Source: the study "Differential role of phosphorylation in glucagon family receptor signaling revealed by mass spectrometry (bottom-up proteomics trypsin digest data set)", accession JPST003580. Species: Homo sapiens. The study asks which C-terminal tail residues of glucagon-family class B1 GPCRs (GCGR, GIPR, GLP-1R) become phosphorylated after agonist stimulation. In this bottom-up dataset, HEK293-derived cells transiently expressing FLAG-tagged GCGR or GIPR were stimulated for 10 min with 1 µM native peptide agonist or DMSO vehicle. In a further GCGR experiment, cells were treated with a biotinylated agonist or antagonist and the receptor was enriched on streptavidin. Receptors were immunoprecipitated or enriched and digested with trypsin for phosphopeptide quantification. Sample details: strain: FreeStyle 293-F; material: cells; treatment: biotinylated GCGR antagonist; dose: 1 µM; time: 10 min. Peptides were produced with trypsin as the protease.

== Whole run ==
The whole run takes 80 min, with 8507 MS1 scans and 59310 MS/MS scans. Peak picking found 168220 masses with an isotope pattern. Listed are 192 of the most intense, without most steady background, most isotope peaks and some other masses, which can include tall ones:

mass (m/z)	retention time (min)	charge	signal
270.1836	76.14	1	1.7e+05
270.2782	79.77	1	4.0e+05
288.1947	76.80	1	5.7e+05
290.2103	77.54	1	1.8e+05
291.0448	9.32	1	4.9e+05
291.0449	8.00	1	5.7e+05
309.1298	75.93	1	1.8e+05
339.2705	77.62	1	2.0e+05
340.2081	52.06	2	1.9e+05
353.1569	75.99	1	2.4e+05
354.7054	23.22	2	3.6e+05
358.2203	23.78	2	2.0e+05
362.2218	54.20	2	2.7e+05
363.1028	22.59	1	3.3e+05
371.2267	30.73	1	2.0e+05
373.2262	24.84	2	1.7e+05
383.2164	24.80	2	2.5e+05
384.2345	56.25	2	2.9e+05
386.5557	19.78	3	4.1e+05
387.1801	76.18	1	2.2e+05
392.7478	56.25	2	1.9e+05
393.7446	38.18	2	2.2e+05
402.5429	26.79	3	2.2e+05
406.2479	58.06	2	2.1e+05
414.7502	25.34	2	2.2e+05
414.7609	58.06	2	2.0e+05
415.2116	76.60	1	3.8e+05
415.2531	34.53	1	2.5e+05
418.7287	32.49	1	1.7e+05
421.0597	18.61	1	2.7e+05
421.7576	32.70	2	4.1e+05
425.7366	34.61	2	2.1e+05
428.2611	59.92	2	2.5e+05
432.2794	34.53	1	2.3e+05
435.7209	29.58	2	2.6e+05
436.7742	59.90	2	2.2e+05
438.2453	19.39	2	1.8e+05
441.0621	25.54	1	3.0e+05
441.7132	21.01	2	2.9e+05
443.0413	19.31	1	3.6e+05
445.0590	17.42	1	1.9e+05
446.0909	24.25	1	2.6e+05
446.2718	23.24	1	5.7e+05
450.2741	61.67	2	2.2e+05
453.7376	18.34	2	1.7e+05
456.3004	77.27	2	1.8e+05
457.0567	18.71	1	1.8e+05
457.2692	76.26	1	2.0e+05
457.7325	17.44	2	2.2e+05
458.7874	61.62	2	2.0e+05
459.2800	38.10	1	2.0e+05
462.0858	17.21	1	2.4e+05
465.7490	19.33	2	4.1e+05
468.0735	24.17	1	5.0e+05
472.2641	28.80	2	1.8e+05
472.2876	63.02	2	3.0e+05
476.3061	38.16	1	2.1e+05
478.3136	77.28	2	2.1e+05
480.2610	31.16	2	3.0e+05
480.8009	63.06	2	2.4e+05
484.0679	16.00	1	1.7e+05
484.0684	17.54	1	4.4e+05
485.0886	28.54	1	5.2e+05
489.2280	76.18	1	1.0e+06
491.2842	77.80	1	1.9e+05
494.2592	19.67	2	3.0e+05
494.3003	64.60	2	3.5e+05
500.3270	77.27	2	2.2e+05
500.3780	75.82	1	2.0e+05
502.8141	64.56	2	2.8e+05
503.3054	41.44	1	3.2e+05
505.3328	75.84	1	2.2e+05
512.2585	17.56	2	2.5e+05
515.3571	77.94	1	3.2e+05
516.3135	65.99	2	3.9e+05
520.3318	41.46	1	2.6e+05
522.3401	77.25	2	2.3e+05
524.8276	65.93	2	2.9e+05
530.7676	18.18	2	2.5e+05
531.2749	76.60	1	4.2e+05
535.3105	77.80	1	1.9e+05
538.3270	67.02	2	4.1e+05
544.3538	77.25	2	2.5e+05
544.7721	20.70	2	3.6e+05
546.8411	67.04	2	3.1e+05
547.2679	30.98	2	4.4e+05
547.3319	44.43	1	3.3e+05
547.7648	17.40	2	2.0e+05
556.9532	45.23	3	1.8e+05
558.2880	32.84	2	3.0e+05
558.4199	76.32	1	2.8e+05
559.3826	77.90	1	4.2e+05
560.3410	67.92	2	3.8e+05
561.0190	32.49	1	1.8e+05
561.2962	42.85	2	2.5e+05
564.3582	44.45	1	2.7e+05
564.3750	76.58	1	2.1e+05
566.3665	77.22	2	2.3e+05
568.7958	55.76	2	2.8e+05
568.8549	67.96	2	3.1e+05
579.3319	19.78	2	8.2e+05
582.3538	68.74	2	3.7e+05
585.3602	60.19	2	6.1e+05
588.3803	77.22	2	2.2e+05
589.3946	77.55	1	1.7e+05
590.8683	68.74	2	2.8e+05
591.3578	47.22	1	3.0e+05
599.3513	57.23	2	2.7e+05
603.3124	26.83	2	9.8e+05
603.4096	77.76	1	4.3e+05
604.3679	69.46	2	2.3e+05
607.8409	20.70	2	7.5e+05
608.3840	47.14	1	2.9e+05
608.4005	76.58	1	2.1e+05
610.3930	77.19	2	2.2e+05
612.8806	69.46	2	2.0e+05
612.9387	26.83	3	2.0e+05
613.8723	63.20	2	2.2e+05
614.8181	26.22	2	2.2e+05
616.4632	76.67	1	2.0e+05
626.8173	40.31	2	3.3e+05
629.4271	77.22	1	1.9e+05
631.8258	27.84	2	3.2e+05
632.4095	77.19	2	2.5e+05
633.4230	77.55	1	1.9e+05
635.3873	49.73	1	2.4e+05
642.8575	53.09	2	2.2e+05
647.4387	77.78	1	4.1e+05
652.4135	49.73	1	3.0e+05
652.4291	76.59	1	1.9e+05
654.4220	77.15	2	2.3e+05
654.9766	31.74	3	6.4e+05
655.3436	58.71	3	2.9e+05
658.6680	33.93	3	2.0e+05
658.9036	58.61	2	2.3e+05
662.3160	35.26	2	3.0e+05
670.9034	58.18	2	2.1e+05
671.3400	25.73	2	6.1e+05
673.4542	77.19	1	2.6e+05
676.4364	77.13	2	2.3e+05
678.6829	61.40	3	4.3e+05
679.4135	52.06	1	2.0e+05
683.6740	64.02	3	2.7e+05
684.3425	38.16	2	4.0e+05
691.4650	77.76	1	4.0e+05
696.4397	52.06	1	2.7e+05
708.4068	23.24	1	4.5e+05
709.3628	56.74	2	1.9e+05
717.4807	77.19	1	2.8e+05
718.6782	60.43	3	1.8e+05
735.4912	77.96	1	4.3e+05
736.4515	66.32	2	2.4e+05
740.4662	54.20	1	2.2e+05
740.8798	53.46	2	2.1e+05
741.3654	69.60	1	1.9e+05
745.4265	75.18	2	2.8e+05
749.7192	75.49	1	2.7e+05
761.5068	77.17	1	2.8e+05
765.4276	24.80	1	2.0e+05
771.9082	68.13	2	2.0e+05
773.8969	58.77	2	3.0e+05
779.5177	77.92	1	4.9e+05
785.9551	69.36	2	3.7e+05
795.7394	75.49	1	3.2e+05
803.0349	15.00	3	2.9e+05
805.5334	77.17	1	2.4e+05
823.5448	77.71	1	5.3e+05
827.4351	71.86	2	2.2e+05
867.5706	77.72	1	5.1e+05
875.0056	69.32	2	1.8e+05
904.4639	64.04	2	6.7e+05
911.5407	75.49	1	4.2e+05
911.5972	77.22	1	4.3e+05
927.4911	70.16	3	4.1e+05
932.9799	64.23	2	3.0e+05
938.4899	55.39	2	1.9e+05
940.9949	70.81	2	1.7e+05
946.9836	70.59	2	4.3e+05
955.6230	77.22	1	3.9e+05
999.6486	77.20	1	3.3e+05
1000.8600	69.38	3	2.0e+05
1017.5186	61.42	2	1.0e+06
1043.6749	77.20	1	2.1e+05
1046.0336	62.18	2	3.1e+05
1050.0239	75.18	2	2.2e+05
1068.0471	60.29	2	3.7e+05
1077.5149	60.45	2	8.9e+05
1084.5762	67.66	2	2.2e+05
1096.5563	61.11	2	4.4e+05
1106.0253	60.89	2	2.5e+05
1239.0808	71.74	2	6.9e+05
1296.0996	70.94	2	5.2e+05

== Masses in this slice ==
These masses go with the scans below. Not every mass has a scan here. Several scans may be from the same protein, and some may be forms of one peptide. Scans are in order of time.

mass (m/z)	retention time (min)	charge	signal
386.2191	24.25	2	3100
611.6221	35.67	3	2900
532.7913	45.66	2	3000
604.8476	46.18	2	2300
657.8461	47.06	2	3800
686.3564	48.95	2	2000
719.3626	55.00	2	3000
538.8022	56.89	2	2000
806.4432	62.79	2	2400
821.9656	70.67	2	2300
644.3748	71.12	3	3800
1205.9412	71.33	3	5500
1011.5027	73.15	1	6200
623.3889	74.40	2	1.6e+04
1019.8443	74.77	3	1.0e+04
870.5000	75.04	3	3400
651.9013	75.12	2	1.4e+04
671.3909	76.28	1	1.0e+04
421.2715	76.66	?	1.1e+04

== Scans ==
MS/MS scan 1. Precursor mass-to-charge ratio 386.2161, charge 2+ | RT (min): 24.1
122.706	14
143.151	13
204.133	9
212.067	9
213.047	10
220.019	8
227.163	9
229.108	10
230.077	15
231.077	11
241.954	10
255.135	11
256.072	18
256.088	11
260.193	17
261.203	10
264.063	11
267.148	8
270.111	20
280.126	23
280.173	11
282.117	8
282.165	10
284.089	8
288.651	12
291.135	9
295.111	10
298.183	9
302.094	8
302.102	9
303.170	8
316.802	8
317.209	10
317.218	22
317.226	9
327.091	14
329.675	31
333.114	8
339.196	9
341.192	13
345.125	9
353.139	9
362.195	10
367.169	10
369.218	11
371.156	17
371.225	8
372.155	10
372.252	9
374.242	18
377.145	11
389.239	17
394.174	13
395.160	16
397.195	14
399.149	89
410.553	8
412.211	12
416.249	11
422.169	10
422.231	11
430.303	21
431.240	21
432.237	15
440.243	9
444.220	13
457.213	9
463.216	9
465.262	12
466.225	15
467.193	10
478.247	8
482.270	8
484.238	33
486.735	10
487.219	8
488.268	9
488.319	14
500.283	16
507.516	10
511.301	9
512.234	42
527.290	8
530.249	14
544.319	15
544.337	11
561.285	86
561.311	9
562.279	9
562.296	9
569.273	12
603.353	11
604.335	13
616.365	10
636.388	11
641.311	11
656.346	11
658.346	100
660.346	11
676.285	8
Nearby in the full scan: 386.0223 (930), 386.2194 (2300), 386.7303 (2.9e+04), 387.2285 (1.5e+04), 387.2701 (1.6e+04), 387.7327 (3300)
Proposed sequence: IPGDELK
Assignment confidence: fairly high
Also possible: none
Source protein: E3 ubiquitin-protein ligase HERC2 (HERC2, O95714)
Peak assignments: y6 (658.346); int. PGDE (399.149); y5 (561.285); b5 (512.234); a5 (484.238); y6^2 (329.675); int. PGD (270.111); y2 (260.193); y3 (389.239); y6-NH3 (641.311); y3-H2O (371.225)

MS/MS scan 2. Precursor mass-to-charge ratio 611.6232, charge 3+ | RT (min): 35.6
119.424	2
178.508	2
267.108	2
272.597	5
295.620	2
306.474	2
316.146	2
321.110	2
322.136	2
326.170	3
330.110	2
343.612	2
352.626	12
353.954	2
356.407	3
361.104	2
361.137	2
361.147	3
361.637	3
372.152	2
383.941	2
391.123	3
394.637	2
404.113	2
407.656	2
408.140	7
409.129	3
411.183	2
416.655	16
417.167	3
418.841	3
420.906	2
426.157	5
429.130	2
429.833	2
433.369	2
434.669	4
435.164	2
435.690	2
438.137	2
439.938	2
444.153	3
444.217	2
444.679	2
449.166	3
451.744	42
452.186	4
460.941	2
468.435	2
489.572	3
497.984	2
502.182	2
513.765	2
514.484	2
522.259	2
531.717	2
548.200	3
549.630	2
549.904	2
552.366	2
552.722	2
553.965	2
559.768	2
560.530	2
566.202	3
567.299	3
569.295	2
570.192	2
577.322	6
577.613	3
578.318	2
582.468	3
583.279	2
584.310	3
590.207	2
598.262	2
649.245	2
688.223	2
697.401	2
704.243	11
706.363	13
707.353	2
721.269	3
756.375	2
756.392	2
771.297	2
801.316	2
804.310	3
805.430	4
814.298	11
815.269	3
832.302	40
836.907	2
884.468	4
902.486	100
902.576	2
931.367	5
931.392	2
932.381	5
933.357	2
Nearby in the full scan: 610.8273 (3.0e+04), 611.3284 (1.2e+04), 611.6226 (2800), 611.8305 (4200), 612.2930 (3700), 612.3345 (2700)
Proposed sequence: EHC(cam)YNQVPVELSTEK
Assignment confidence: high
Also possible: none
Source protein: Bifunctional 3'-5' exonuclease/ATP-dependent helicase WRN (WRN, Q14191)
Peak assignments: y8 (902.486); y8^2 (451.744); b6 (832.302); b6^2 (416.655); y6 (706.363); b5^2 (352.626); b6-H2O (814.298); b5 (704.243); b6-NH3^2 (408.140); y5 (577.322); b7 (931.367); y7 (805.430); y8-H2O (884.468); int. PVE (326.170); int. C(cam)YNQ (566.202); b6-NH3 (815.269); b3-H2O (409.129); a6 (804.310); b4 (590.207); b2 (267.108)

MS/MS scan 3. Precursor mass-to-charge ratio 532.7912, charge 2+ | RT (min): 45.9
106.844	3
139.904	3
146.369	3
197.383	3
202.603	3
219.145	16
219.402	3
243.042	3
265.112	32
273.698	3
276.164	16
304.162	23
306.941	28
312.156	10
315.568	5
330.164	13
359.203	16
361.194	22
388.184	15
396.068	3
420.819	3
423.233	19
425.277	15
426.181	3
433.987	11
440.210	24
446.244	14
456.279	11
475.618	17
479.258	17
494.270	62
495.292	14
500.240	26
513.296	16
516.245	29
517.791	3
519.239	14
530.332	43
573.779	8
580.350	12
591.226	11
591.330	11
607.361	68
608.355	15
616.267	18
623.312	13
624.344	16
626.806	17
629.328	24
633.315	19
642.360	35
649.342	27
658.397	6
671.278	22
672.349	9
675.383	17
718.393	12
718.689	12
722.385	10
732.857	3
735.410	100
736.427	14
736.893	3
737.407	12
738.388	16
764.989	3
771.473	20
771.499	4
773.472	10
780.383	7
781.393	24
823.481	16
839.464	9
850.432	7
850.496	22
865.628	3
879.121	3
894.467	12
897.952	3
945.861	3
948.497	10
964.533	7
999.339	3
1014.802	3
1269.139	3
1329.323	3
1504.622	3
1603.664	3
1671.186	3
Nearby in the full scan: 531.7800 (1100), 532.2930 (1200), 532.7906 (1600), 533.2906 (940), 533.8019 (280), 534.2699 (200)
Proposed sequence: TDIQLAFTR
Assignment confidence: high
Also possible: none
Source protein: E3 ubiquitin-protein ligase HERC2 (HERC2, O95714)
Peak assignments: y6 (735.410); y5 (607.361); y4 (494.270); b4-H2O (440.210); y3 (423.233); y6-H2O^2 (359.203); y2 (276.164); b3 (330.164); y6-NH3 (718.393); b3-H2O (312.156)

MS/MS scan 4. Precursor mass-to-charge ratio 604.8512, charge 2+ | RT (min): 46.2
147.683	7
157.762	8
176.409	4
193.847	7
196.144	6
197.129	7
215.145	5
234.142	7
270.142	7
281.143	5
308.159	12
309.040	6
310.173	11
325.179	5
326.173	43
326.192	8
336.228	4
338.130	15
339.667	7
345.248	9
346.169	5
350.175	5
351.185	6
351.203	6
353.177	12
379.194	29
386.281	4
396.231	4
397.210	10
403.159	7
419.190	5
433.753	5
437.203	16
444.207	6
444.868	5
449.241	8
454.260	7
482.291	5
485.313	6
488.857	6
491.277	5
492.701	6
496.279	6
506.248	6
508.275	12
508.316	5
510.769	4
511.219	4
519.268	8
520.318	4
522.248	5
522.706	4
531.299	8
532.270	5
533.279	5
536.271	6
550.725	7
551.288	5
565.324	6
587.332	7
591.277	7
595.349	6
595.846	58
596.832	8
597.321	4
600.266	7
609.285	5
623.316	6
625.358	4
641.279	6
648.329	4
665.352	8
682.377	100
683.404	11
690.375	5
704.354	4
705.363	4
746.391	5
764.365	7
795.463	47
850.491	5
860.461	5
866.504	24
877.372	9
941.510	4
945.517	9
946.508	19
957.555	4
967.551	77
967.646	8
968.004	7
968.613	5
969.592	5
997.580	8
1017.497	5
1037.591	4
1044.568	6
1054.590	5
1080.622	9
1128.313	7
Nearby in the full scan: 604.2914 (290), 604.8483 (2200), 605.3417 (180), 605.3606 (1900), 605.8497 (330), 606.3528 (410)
Proposed sequence: QITALSSYVVK
Assignment confidence: high
Also possible: none
Source protein: E3 ubiquitin-protein ligase HERC2 (HERC2, O95714)
Peak assignments: y6 (682.377); y9 (967.551); precursor-H2O^2 (595.846); y7 (795.463); b3-NH3 (326.173); y8 (866.504); int. SSYV (437.203); b4-NH3 (397.210); y3 (345.248); y10 (1080.622); b9-H2O (945.517); int. SYVV (449.241); y6-NH3 (665.352); y5 (595.349); b10-H2O (1044.568); int. SYV (350.175); y4-NH3 (491.277); y4 (508.316); y8^2 (433.753); b6-NH3 (597.321); b4-H2O (396.231)

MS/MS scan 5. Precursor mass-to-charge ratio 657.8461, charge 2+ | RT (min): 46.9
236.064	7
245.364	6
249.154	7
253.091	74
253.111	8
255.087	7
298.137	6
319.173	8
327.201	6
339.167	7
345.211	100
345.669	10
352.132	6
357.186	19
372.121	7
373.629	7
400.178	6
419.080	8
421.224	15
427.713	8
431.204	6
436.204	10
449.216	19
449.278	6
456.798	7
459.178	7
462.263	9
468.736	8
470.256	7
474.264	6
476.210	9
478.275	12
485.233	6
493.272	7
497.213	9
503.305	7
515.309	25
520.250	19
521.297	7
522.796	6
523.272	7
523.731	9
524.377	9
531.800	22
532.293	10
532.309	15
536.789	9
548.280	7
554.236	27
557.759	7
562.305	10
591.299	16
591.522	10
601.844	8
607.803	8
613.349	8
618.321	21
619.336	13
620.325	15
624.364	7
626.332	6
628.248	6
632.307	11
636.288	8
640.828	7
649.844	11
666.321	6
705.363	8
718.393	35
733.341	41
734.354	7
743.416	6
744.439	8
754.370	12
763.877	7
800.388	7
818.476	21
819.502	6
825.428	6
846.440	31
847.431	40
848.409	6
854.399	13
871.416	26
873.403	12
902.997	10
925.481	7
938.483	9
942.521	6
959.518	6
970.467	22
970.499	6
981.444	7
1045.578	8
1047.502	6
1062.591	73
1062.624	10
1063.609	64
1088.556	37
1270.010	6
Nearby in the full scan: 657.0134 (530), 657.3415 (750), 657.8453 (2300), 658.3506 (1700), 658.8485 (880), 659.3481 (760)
Proposed sequence: DHPFGFVAVPTK
Assignment confidence: high
Also possible: none
Source protein: SUMO-conjugating enzyme UBC9 (UBE2I, P63279)
Peak assignments: y3 (345.211); b2 (253.091); y10 (1062.591); b5 (554.236); b8 (871.416); y5 (515.309); y10^2 (531.800); b9 (970.467); y8 (818.476); int. PFGF (449.216); b8^2 (436.204); b4 (497.213); y7-NH3 (744.439); y10-NH3 (1045.578); b7 (800.388); y3-H2O (327.201); y9-H2O^2 (474.264); y10-H2O^2 (522.796)
Apparently also in the isolation window: NLEILDDTVQR, 2+, precursor 658.35. Ions: b4 (470.256); y5 (618.321); y6 (733.341); y9 (1088.556)

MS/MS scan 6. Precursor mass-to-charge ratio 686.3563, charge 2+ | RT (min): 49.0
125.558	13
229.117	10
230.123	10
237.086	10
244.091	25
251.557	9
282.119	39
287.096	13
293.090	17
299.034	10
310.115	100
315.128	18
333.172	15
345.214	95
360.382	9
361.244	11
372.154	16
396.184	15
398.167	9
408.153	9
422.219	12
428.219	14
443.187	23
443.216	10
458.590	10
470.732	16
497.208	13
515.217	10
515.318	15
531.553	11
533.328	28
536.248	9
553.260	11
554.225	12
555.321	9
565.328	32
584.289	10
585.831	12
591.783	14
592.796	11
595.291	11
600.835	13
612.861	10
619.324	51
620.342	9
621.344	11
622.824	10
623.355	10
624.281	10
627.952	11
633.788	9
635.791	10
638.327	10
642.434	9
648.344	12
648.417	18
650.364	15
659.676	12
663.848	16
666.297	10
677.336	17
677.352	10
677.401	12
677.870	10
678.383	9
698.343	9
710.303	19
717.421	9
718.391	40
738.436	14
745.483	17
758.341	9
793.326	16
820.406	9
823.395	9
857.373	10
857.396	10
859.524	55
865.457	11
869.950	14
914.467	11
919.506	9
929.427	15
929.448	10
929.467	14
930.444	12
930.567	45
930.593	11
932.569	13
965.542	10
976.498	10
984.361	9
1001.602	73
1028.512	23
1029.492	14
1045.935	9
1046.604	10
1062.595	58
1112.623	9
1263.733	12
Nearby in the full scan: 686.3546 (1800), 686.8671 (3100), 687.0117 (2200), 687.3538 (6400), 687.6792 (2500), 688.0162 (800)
Proposed sequence: DH(cam)PFGFVAVPTK
Assignment confidence: very low
Also possible: (cam)-DHPFGFVAVPTK - very low
Source protein: SUMO-conjugating enzyme UBC9 (UBE2I, P63279), if the peptide is right
Peak assignments, taking the likeliest candidate: b2 (310.115); y3 (345.214); y10 (1062.595); int. PFGFVA (619.324); a2 (282.119); y5 (515.318); b4 (554.225); precursor-H2O^2 (677.352); b7 (857.396); y9 (965.542)

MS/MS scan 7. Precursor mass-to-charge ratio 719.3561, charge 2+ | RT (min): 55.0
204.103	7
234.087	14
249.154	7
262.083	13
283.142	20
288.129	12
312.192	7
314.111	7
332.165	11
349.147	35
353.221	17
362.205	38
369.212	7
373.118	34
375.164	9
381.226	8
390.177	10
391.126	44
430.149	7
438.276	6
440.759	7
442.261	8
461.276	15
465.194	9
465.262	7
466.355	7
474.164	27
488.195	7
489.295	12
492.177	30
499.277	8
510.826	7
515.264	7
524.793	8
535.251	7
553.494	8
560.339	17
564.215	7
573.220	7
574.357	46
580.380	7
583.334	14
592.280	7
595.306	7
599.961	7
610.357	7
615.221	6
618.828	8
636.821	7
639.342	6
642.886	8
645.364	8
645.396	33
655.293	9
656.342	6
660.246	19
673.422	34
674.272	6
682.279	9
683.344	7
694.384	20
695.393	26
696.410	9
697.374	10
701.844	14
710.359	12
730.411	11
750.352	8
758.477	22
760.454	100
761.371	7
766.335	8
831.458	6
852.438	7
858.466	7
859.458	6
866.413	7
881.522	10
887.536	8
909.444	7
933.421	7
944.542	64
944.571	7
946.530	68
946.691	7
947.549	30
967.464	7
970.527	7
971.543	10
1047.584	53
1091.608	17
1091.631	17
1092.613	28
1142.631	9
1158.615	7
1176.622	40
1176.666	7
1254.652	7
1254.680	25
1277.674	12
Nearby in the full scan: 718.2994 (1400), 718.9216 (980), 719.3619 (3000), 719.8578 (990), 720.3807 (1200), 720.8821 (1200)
Proposed sequence: C(cam)TETWSLNSLVK
Assignment confidence: high
Also possible: none
Source protein: Bifunctional 3'-5' exonuclease/ATP-dependent helicase WRN (WRN, Q14191)
Peak assignments: y7 (760.454); y8 (946.530); y9 (1047.584); b3 (391.126); y10 (1176.622); b3-H2O (373.118); y6 (673.422); b4 (492.177); b4-H2O (474.164); b5-H2O (660.246); y5 (560.339); a2 (234.087); b2 (262.083); precursor-H2O^2 (710.359); y11 (1277.674); int. TWS (375.164); y10-H2O (1158.615); y8-NH3^2 (465.262); y11^2 (639.342)

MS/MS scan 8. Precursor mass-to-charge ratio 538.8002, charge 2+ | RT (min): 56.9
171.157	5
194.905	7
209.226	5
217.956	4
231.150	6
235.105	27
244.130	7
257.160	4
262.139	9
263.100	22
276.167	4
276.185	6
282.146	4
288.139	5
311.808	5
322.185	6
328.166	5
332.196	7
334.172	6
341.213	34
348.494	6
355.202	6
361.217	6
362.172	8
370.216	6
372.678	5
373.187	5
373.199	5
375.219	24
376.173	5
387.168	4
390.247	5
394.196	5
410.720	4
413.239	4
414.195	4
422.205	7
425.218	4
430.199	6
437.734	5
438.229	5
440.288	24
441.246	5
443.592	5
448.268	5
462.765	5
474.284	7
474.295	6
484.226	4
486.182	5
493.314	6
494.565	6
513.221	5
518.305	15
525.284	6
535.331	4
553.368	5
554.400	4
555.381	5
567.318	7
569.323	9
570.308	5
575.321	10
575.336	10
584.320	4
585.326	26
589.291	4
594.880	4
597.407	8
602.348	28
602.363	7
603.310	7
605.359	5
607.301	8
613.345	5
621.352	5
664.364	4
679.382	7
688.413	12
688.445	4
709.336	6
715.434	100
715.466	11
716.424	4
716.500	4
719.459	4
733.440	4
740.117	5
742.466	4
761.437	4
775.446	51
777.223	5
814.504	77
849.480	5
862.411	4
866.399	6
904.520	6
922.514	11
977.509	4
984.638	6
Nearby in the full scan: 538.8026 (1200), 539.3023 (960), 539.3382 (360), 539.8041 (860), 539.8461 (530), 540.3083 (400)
Proposed sequence: DFVIQVLDK
Assignment confidence: high
Also possible: none
Source protein: E3 ubiquitin-protein ligase HERC2 (HERC2, O95714)
Peak assignments: y6 (715.434); y7 (814.504); y5 (602.348); a2 (235.105); y5-NH3 (585.326); int. VIQV (440.288); y3 (375.219); b2 (263.100); a5 (575.321); y2 (262.139); b3 (362.172); y2-H2O (244.130); b5 (603.310); y4 (474.295); a3 (334.172)

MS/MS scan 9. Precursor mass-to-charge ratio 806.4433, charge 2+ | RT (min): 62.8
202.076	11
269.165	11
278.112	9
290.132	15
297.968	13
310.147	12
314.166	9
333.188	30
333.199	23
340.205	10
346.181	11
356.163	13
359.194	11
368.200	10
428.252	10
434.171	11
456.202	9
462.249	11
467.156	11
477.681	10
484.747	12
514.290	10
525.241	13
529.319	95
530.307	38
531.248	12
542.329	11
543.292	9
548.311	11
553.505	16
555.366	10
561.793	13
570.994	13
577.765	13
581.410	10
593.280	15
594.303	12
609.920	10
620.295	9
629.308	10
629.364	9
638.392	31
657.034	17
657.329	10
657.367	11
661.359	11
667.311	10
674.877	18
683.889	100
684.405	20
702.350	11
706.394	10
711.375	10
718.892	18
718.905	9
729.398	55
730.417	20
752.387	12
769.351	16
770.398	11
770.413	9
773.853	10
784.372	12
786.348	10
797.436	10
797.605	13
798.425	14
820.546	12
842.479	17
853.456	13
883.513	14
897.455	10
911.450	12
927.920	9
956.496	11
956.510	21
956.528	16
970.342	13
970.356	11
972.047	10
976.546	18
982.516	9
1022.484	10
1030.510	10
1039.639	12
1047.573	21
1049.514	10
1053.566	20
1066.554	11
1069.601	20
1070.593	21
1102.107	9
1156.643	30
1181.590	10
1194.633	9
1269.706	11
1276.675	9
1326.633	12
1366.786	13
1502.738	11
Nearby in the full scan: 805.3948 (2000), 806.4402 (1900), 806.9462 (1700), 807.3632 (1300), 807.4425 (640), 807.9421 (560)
Proposed sequence: TGSPLSLNLAEPVWK
Assignment confidence: high
Also possible: none
Source protein: E3 ubiquitin-protein ligase HERC2 (HERC2, O95714)
Peak assignments: y12^2 (683.889); y4 (529.319); y6 (729.398); int. PLSLNL (638.392); y2 (333.188); y10 (1156.643); y9 (1069.601); y13-NH3^2 (718.892); y12-H2O^2 (674.877); y7 (842.479); y8 (956.528); y12 (1366.786); b8-H2O (752.387); y11 (1269.706); b11-NH3 (1066.554); b8 (770.398); precursor-H2O^2 (797.436); int. LSLN (428.252); y6-H2O (711.375)

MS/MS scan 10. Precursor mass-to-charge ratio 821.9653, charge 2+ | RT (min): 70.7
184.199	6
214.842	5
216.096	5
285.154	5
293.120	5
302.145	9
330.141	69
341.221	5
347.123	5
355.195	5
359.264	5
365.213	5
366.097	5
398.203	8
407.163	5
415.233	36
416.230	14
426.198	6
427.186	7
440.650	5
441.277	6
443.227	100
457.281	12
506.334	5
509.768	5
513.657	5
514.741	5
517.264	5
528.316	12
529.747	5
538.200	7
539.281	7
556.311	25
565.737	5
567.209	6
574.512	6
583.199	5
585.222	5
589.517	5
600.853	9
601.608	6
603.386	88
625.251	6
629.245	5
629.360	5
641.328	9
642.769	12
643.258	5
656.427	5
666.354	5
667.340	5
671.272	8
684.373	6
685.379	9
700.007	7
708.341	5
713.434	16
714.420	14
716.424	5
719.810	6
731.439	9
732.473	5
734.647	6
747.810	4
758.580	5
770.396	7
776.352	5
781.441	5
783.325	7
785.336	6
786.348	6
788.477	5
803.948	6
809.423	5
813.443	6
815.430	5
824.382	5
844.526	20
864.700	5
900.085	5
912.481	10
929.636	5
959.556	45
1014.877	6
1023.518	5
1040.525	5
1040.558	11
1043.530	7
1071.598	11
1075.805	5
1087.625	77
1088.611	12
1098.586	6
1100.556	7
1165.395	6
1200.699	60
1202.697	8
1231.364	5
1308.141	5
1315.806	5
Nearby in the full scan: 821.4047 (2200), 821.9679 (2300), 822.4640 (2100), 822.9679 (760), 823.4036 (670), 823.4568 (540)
Proposed sequence: (cam)-TGNILQDLQPFLVK
Assignment confidence: low
Also possible: none
Source protein: Bifunctional 3'-5' exonuclease/ATP-dependent helicase WRN (WRN, Q14191), if the peptide is right
Peak assignments: b4 (443.227); y5 (603.386); y9 (1087.625); b3 (330.141); y10 (1200.699); y8 (959.556); a4 (415.233); b5 (556.311); y7 (844.526); y12^2 (714.420); int. PFLV (457.281); a5 (528.316); b8 (912.481); y6 (731.439); y10^2 (600.853); a3 (302.145); b5-NH3 (539.281); b6 (684.373); b4-NH3 (426.198); precursor-NH3^2 (813.443); int. NIL (341.221); b9 (1040.525); b2 (216.096); int. GNI (285.154); y4 (506.334); y3 (359.264); b6-H2O (666.354); b9-NH3 (1023.518); b6-NH3 (667.340)

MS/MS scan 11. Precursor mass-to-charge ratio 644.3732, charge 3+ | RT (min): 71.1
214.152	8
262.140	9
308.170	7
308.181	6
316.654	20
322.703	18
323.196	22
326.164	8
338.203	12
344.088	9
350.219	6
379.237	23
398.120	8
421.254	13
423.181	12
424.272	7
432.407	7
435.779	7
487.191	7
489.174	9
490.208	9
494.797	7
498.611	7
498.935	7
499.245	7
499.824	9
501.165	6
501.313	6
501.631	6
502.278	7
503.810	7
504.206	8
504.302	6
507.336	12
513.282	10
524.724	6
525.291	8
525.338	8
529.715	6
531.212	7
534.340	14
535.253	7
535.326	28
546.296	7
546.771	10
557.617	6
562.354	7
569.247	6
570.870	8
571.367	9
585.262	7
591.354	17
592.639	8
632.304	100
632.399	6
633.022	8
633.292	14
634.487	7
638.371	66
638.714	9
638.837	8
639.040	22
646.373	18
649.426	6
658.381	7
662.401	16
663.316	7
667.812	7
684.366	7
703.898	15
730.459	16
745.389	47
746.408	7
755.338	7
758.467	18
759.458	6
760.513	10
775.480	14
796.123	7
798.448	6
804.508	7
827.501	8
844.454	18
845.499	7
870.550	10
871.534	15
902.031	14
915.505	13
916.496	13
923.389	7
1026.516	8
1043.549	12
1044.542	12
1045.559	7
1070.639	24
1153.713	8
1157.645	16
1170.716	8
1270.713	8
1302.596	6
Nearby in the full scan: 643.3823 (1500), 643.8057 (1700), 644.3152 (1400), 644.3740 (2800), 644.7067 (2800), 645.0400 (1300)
Proposed sequence: QILAVHLLQAVLPSWDK
Assignment confidence: high
Also possible: none
Source protein: E3 ubiquitin-protein ligase HERC2 (HERC2, O95714) (or a close relative)
Peak assignments: y5 (632.304); precursor-H2O^3 (638.371); y6 (745.389); b10-H2O^2 (535.326); b10-NH3 (1070.639); b7-H2O^2 (379.237); b6-NH3^2 (323.196); y5^2 (316.654); y7 (844.454); b7-NH3 (758.467); b6-H2O^2 (322.703); b6 (662.401); y12^2 (703.898); b8-NH3 (871.534); b7 (775.480); y16^2 (902.031); int. LAVH (421.254); y8 (915.505); b3-NH3 (338.203); b5-H2O (507.336); y9 (1043.549); b8-H2O (870.550); y9-H2O^2 (513.282); y2 (262.140); a2 (214.152); b5 (525.338); y9-NH3 (1026.516); b8-H2O^2 (435.779); y15^2 (845.499); y4 (535.253); int. AVH (308.170); int. VHL (350.219)

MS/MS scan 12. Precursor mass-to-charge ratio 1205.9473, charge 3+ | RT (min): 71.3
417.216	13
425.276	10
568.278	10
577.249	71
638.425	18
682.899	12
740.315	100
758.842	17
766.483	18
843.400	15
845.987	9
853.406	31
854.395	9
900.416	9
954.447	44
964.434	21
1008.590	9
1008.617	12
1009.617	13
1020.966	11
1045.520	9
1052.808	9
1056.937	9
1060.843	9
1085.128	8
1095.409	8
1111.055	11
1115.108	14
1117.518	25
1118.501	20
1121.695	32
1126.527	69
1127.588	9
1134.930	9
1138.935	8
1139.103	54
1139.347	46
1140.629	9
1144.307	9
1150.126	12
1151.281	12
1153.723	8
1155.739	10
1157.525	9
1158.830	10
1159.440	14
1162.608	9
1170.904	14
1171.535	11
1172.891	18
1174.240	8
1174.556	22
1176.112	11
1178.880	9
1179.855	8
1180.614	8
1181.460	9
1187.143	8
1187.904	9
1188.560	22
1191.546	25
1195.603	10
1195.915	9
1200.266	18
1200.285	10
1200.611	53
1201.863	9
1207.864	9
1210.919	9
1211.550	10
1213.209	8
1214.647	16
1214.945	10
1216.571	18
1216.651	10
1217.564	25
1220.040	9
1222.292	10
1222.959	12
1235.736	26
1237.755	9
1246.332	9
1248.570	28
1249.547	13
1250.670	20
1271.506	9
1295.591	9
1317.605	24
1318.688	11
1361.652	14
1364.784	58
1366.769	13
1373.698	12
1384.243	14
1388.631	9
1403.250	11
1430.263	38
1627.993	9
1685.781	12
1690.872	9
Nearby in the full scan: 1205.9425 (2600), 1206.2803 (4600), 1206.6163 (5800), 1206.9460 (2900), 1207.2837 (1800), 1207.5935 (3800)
Proposed sequence: QILLGIQELLNEPNIQDPAQAEAYTIYC(cam)QNR
Assignment confidence: high
Also possible: none
Source protein: SUMO-conjugating enzyme UBC9 (UBE2I, P63279)
Peak assignments: y5 (740.315); y4 (577.249); y19^2 (1126.527); b12 (1364.784); precursor-NH3^3 iso1 (1200.611); y7 (954.447); b10 (1121.695); y6 (853.406); b11 (1235.736); y8 (1117.518); y10 (1317.605); y9 (1188.560); y16^2 (964.434); b6 (638.425); b7 (766.483); precursor-NH3^3 (1200.266); y12^2 (758.842); y3 (417.216); b9 iso1 (1009.617); b9 (1008.617); y17^2 (1020.966); y9-NH3 (1171.535); int. PNIQD (568.278); y11 (1388.631); y15^2 (900.416); y22-H2O^2 (1295.591)

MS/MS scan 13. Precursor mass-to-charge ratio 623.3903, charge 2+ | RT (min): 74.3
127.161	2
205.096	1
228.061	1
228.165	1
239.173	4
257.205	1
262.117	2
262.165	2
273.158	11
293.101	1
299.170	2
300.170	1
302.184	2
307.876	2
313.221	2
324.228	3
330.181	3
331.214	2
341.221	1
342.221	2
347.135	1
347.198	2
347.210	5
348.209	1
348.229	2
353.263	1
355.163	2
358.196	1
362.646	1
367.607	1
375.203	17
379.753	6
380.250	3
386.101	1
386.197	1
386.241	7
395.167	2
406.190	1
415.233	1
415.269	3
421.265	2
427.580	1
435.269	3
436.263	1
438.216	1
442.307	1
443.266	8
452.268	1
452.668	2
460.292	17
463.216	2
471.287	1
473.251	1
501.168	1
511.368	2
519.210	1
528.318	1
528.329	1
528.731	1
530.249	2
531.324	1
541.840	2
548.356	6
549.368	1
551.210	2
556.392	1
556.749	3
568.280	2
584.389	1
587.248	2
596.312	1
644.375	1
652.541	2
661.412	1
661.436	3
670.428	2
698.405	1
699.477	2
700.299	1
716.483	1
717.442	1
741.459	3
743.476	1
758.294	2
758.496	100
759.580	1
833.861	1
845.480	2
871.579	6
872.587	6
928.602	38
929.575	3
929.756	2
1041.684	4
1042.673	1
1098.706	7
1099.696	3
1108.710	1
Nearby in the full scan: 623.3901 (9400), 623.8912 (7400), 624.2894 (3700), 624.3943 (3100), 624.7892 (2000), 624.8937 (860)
Proposed sequence: FGIGLPILFLR
Assignment confidence: high
Also possible: none
Source protein: Bifunctional 3'-5' exonuclease/ATP-dependent helicase WRN (WRN, Q14191)
Peak assignments: y6 (758.496); y8 (928.602); b4 (375.203); y10 (1098.706); y7 iso1 (872.587); y7 (871.579); y6^2 (379.753); y4 (548.356); a4 (347.210); y9 (1041.684); y3 (435.269); y6-NH3 (741.459); int. LPI (324.228); y5 (661.436); b2 (205.096); int. GIGL (341.221); y4-NH3 (531.324); b3-H2O (300.170)

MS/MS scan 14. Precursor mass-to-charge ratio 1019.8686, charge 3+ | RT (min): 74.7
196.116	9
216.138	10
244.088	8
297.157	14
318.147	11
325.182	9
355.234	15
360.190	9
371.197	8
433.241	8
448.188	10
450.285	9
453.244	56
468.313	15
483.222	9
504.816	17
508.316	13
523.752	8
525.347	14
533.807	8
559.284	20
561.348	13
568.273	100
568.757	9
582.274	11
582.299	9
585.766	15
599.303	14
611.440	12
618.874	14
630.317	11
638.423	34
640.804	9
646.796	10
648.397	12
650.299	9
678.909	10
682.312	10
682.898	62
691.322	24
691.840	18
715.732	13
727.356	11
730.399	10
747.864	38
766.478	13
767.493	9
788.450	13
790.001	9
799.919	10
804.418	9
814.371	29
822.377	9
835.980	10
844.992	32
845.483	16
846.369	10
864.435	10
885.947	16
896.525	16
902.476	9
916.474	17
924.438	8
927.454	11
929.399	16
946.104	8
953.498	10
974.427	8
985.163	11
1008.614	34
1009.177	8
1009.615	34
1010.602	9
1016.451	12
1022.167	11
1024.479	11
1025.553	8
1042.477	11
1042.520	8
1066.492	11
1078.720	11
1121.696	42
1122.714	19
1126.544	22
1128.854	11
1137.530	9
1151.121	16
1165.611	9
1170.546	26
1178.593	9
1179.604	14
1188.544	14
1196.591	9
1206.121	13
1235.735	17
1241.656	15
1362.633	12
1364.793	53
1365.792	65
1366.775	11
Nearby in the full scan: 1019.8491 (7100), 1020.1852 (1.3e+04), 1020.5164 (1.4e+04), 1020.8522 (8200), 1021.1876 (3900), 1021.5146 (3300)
Against scan 12, this peptide measures about 558.24 Da lighter. Recurring here: scan 12's b6, b7, b9, b10, b11 and b12. Shifted by that mass: scan 12's y8 to 559.284 (y4 here), y9 to 630.317 (y5 here).
Proposed sequence: QILLGIQELLNEPNIQDPAQAEAYTIY
Assignment confidence: fairly high
Also possible: none
Source protein: SUMO-conjugating enzyme UBC9 (UBE2I, P63279)
Peak assignments: b12 iso1 (1365.792); b12 (1364.793); b10 (1121.696); b6 (638.423); b9 iso1 (1009.615); b9 (1008.614); y10 (1126.544); y4 (559.284); b11 (1235.735); b3 (355.234); b4 (468.313); b5 (525.347); b7 (766.478); b5-NH3 (508.316); y5 (630.317)

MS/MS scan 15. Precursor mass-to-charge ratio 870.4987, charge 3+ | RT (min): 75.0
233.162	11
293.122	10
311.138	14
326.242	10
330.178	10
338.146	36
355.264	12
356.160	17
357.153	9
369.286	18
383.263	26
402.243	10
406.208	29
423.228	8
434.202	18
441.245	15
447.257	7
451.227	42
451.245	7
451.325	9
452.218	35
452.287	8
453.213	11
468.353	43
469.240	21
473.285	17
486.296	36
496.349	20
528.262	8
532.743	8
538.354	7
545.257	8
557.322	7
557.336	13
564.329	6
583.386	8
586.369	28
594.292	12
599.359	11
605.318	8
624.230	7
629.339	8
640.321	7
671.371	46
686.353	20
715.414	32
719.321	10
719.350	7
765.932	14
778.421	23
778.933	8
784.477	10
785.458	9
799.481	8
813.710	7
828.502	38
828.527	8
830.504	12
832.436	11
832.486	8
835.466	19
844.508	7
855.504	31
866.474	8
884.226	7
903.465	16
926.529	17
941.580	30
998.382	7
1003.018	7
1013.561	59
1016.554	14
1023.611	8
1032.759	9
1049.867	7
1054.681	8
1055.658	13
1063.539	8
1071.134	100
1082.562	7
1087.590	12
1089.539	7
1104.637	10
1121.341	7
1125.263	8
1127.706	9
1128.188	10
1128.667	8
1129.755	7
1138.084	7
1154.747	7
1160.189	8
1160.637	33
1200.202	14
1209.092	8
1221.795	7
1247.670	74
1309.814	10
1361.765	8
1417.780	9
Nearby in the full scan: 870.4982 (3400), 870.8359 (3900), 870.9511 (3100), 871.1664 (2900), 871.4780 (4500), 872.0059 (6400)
Proposed sequence: (cam)-GPGSIPLQDQHLALAILLELAVQR
Assignment confidence: medium
Also possible: none
Source protein: E3 ubiquitin-protein ligase HERC2 (HERC2, O95714), if the peptide is right
Peak assignments: y19^2 (1071.134); b5-H2O (451.227); y7 (828.502); b4-H2O (338.146); y6 (715.414); y8 (941.580); y5 (586.369); b15^2 (778.421); b5 (469.240); b13^2 (686.353); y4 (473.285); b4 (356.160); a5 (441.245); b11^2 (594.292); y3 (402.243); y12 (1309.814); b21^2 (1104.637); int. IPLQ (452.287); y9 (1054.681); y23^3 (832.486); int. PLQDQH (719.350); y15^2 (844.508)

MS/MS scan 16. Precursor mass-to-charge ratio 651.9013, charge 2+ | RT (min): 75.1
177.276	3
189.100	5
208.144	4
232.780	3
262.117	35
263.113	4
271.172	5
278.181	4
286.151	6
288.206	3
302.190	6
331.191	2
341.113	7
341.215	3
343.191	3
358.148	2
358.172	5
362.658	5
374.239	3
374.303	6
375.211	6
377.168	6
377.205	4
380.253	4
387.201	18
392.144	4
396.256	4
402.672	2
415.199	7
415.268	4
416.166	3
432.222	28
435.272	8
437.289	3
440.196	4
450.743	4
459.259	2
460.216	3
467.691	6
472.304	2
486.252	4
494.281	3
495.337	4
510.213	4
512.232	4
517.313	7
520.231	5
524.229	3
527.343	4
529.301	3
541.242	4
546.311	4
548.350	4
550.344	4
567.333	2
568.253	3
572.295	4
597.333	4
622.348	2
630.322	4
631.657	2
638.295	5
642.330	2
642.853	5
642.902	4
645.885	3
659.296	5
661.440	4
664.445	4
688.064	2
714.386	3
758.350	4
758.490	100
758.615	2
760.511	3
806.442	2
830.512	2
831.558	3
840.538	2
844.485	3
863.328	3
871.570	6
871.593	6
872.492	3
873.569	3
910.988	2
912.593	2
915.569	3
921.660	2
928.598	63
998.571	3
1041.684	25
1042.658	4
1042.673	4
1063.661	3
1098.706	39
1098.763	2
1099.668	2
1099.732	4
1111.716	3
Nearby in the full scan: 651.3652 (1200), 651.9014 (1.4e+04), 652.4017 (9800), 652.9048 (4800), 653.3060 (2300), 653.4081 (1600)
Relative to scan 13, the neutral mass is about 57.02 Da heavier. The peaks in common include that scan's y3, y4, y5, y6, y7, y8, y9 and y10. Shifted by that mass: that scan's b2 to 262.117, b4 to 432.222.
Proposed sequence: (cam)-FGIGLPILFLR
Assignment confidence: fairly high
Also possible: none
Source protein: Bifunctional 3'-5' exonuclease/ATP-dependent helicase WRN (WRN, Q14191)
Peak assignments: y6 (758.490); y8 (928.598); y10 (1098.706); b2 (262.117); b4 (432.222); y9 (1041.684); y3 (435.272); y7 (871.570); y2-NH3 (271.172); y5 (661.440); precursor-H2O^2 (642.902); y4 (548.350); y2 (288.206)

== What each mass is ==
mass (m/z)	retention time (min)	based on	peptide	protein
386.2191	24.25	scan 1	IPGDELK	HERC2
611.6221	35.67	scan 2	EHC(cam)YNQVPVELSTEK	WRN
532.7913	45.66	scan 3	TDIQLAFTR	HERC2
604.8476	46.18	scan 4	QITALSSYVVK	HERC2
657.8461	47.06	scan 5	DHPFGFVAVPTK	UBE2I
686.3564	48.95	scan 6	DH(cam)PFGFVAVPTK (only a guess)	UBE2I, if the peptide is right
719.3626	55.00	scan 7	C(cam)TETWSLNSLVK	WRN
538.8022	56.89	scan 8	DFVIQVLDK	HERC2
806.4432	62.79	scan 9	TGSPLSLNLAEPVWK	HERC2
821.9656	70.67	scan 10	(cam)-TGNILQDLQPFLVK (only a guess)	WRN, if the peptide is right
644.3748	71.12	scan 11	QILAVHLLQAVLPSWDK	HERC2 (or a close relative)
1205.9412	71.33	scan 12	QILLGIQELLNEPNIQDPAQAEAYTIYC(cam)QNR	UBE2I
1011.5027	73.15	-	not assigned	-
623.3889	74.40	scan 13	FGIGLPILFLR	WRN
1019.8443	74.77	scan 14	QILLGIQELLNEPNIQDPAQAEAYTIY	UBE2I
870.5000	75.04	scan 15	(cam)-GPGSIPLQDQHLALAILLELAVQR (uncertain)	HERC2, if the peptide is right
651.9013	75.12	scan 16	(cam)-FGIGLPILFLR	WRN
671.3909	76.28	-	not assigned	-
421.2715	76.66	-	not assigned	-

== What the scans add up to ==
- Scans 1, 3, 4, 8, 9 and 11: 6 peptides of E3 ubiquitin-protein ligase HERC2 (HERC2, O95714). These scans cover residues 21-29, 2070-2086, 3038-3048, 3682-3688, 4546-4560 and 4740-4748 of its 4834 residues. 1 of the peptides could also come from a close relative. Scan 15 may belong here too.
- Scans 2, 7, 13 and 16: 3 peptides of Bifunctional 3'-5' exonuclease/ATP-dependent helicase WRN (WRN, Q14191). These scans cover residues 171-182, 977-987 and 1088-1102 of its 1432 residues. Scan 10 may belong here too.
- Scans 5, 12 and 14: 3 peptides of SUMO-conjugating enzyme UBC9 (UBE2I, P63279). These scans cover residues 19-30 and 111-141 of its 158 residues. Scan 6 may belong here too.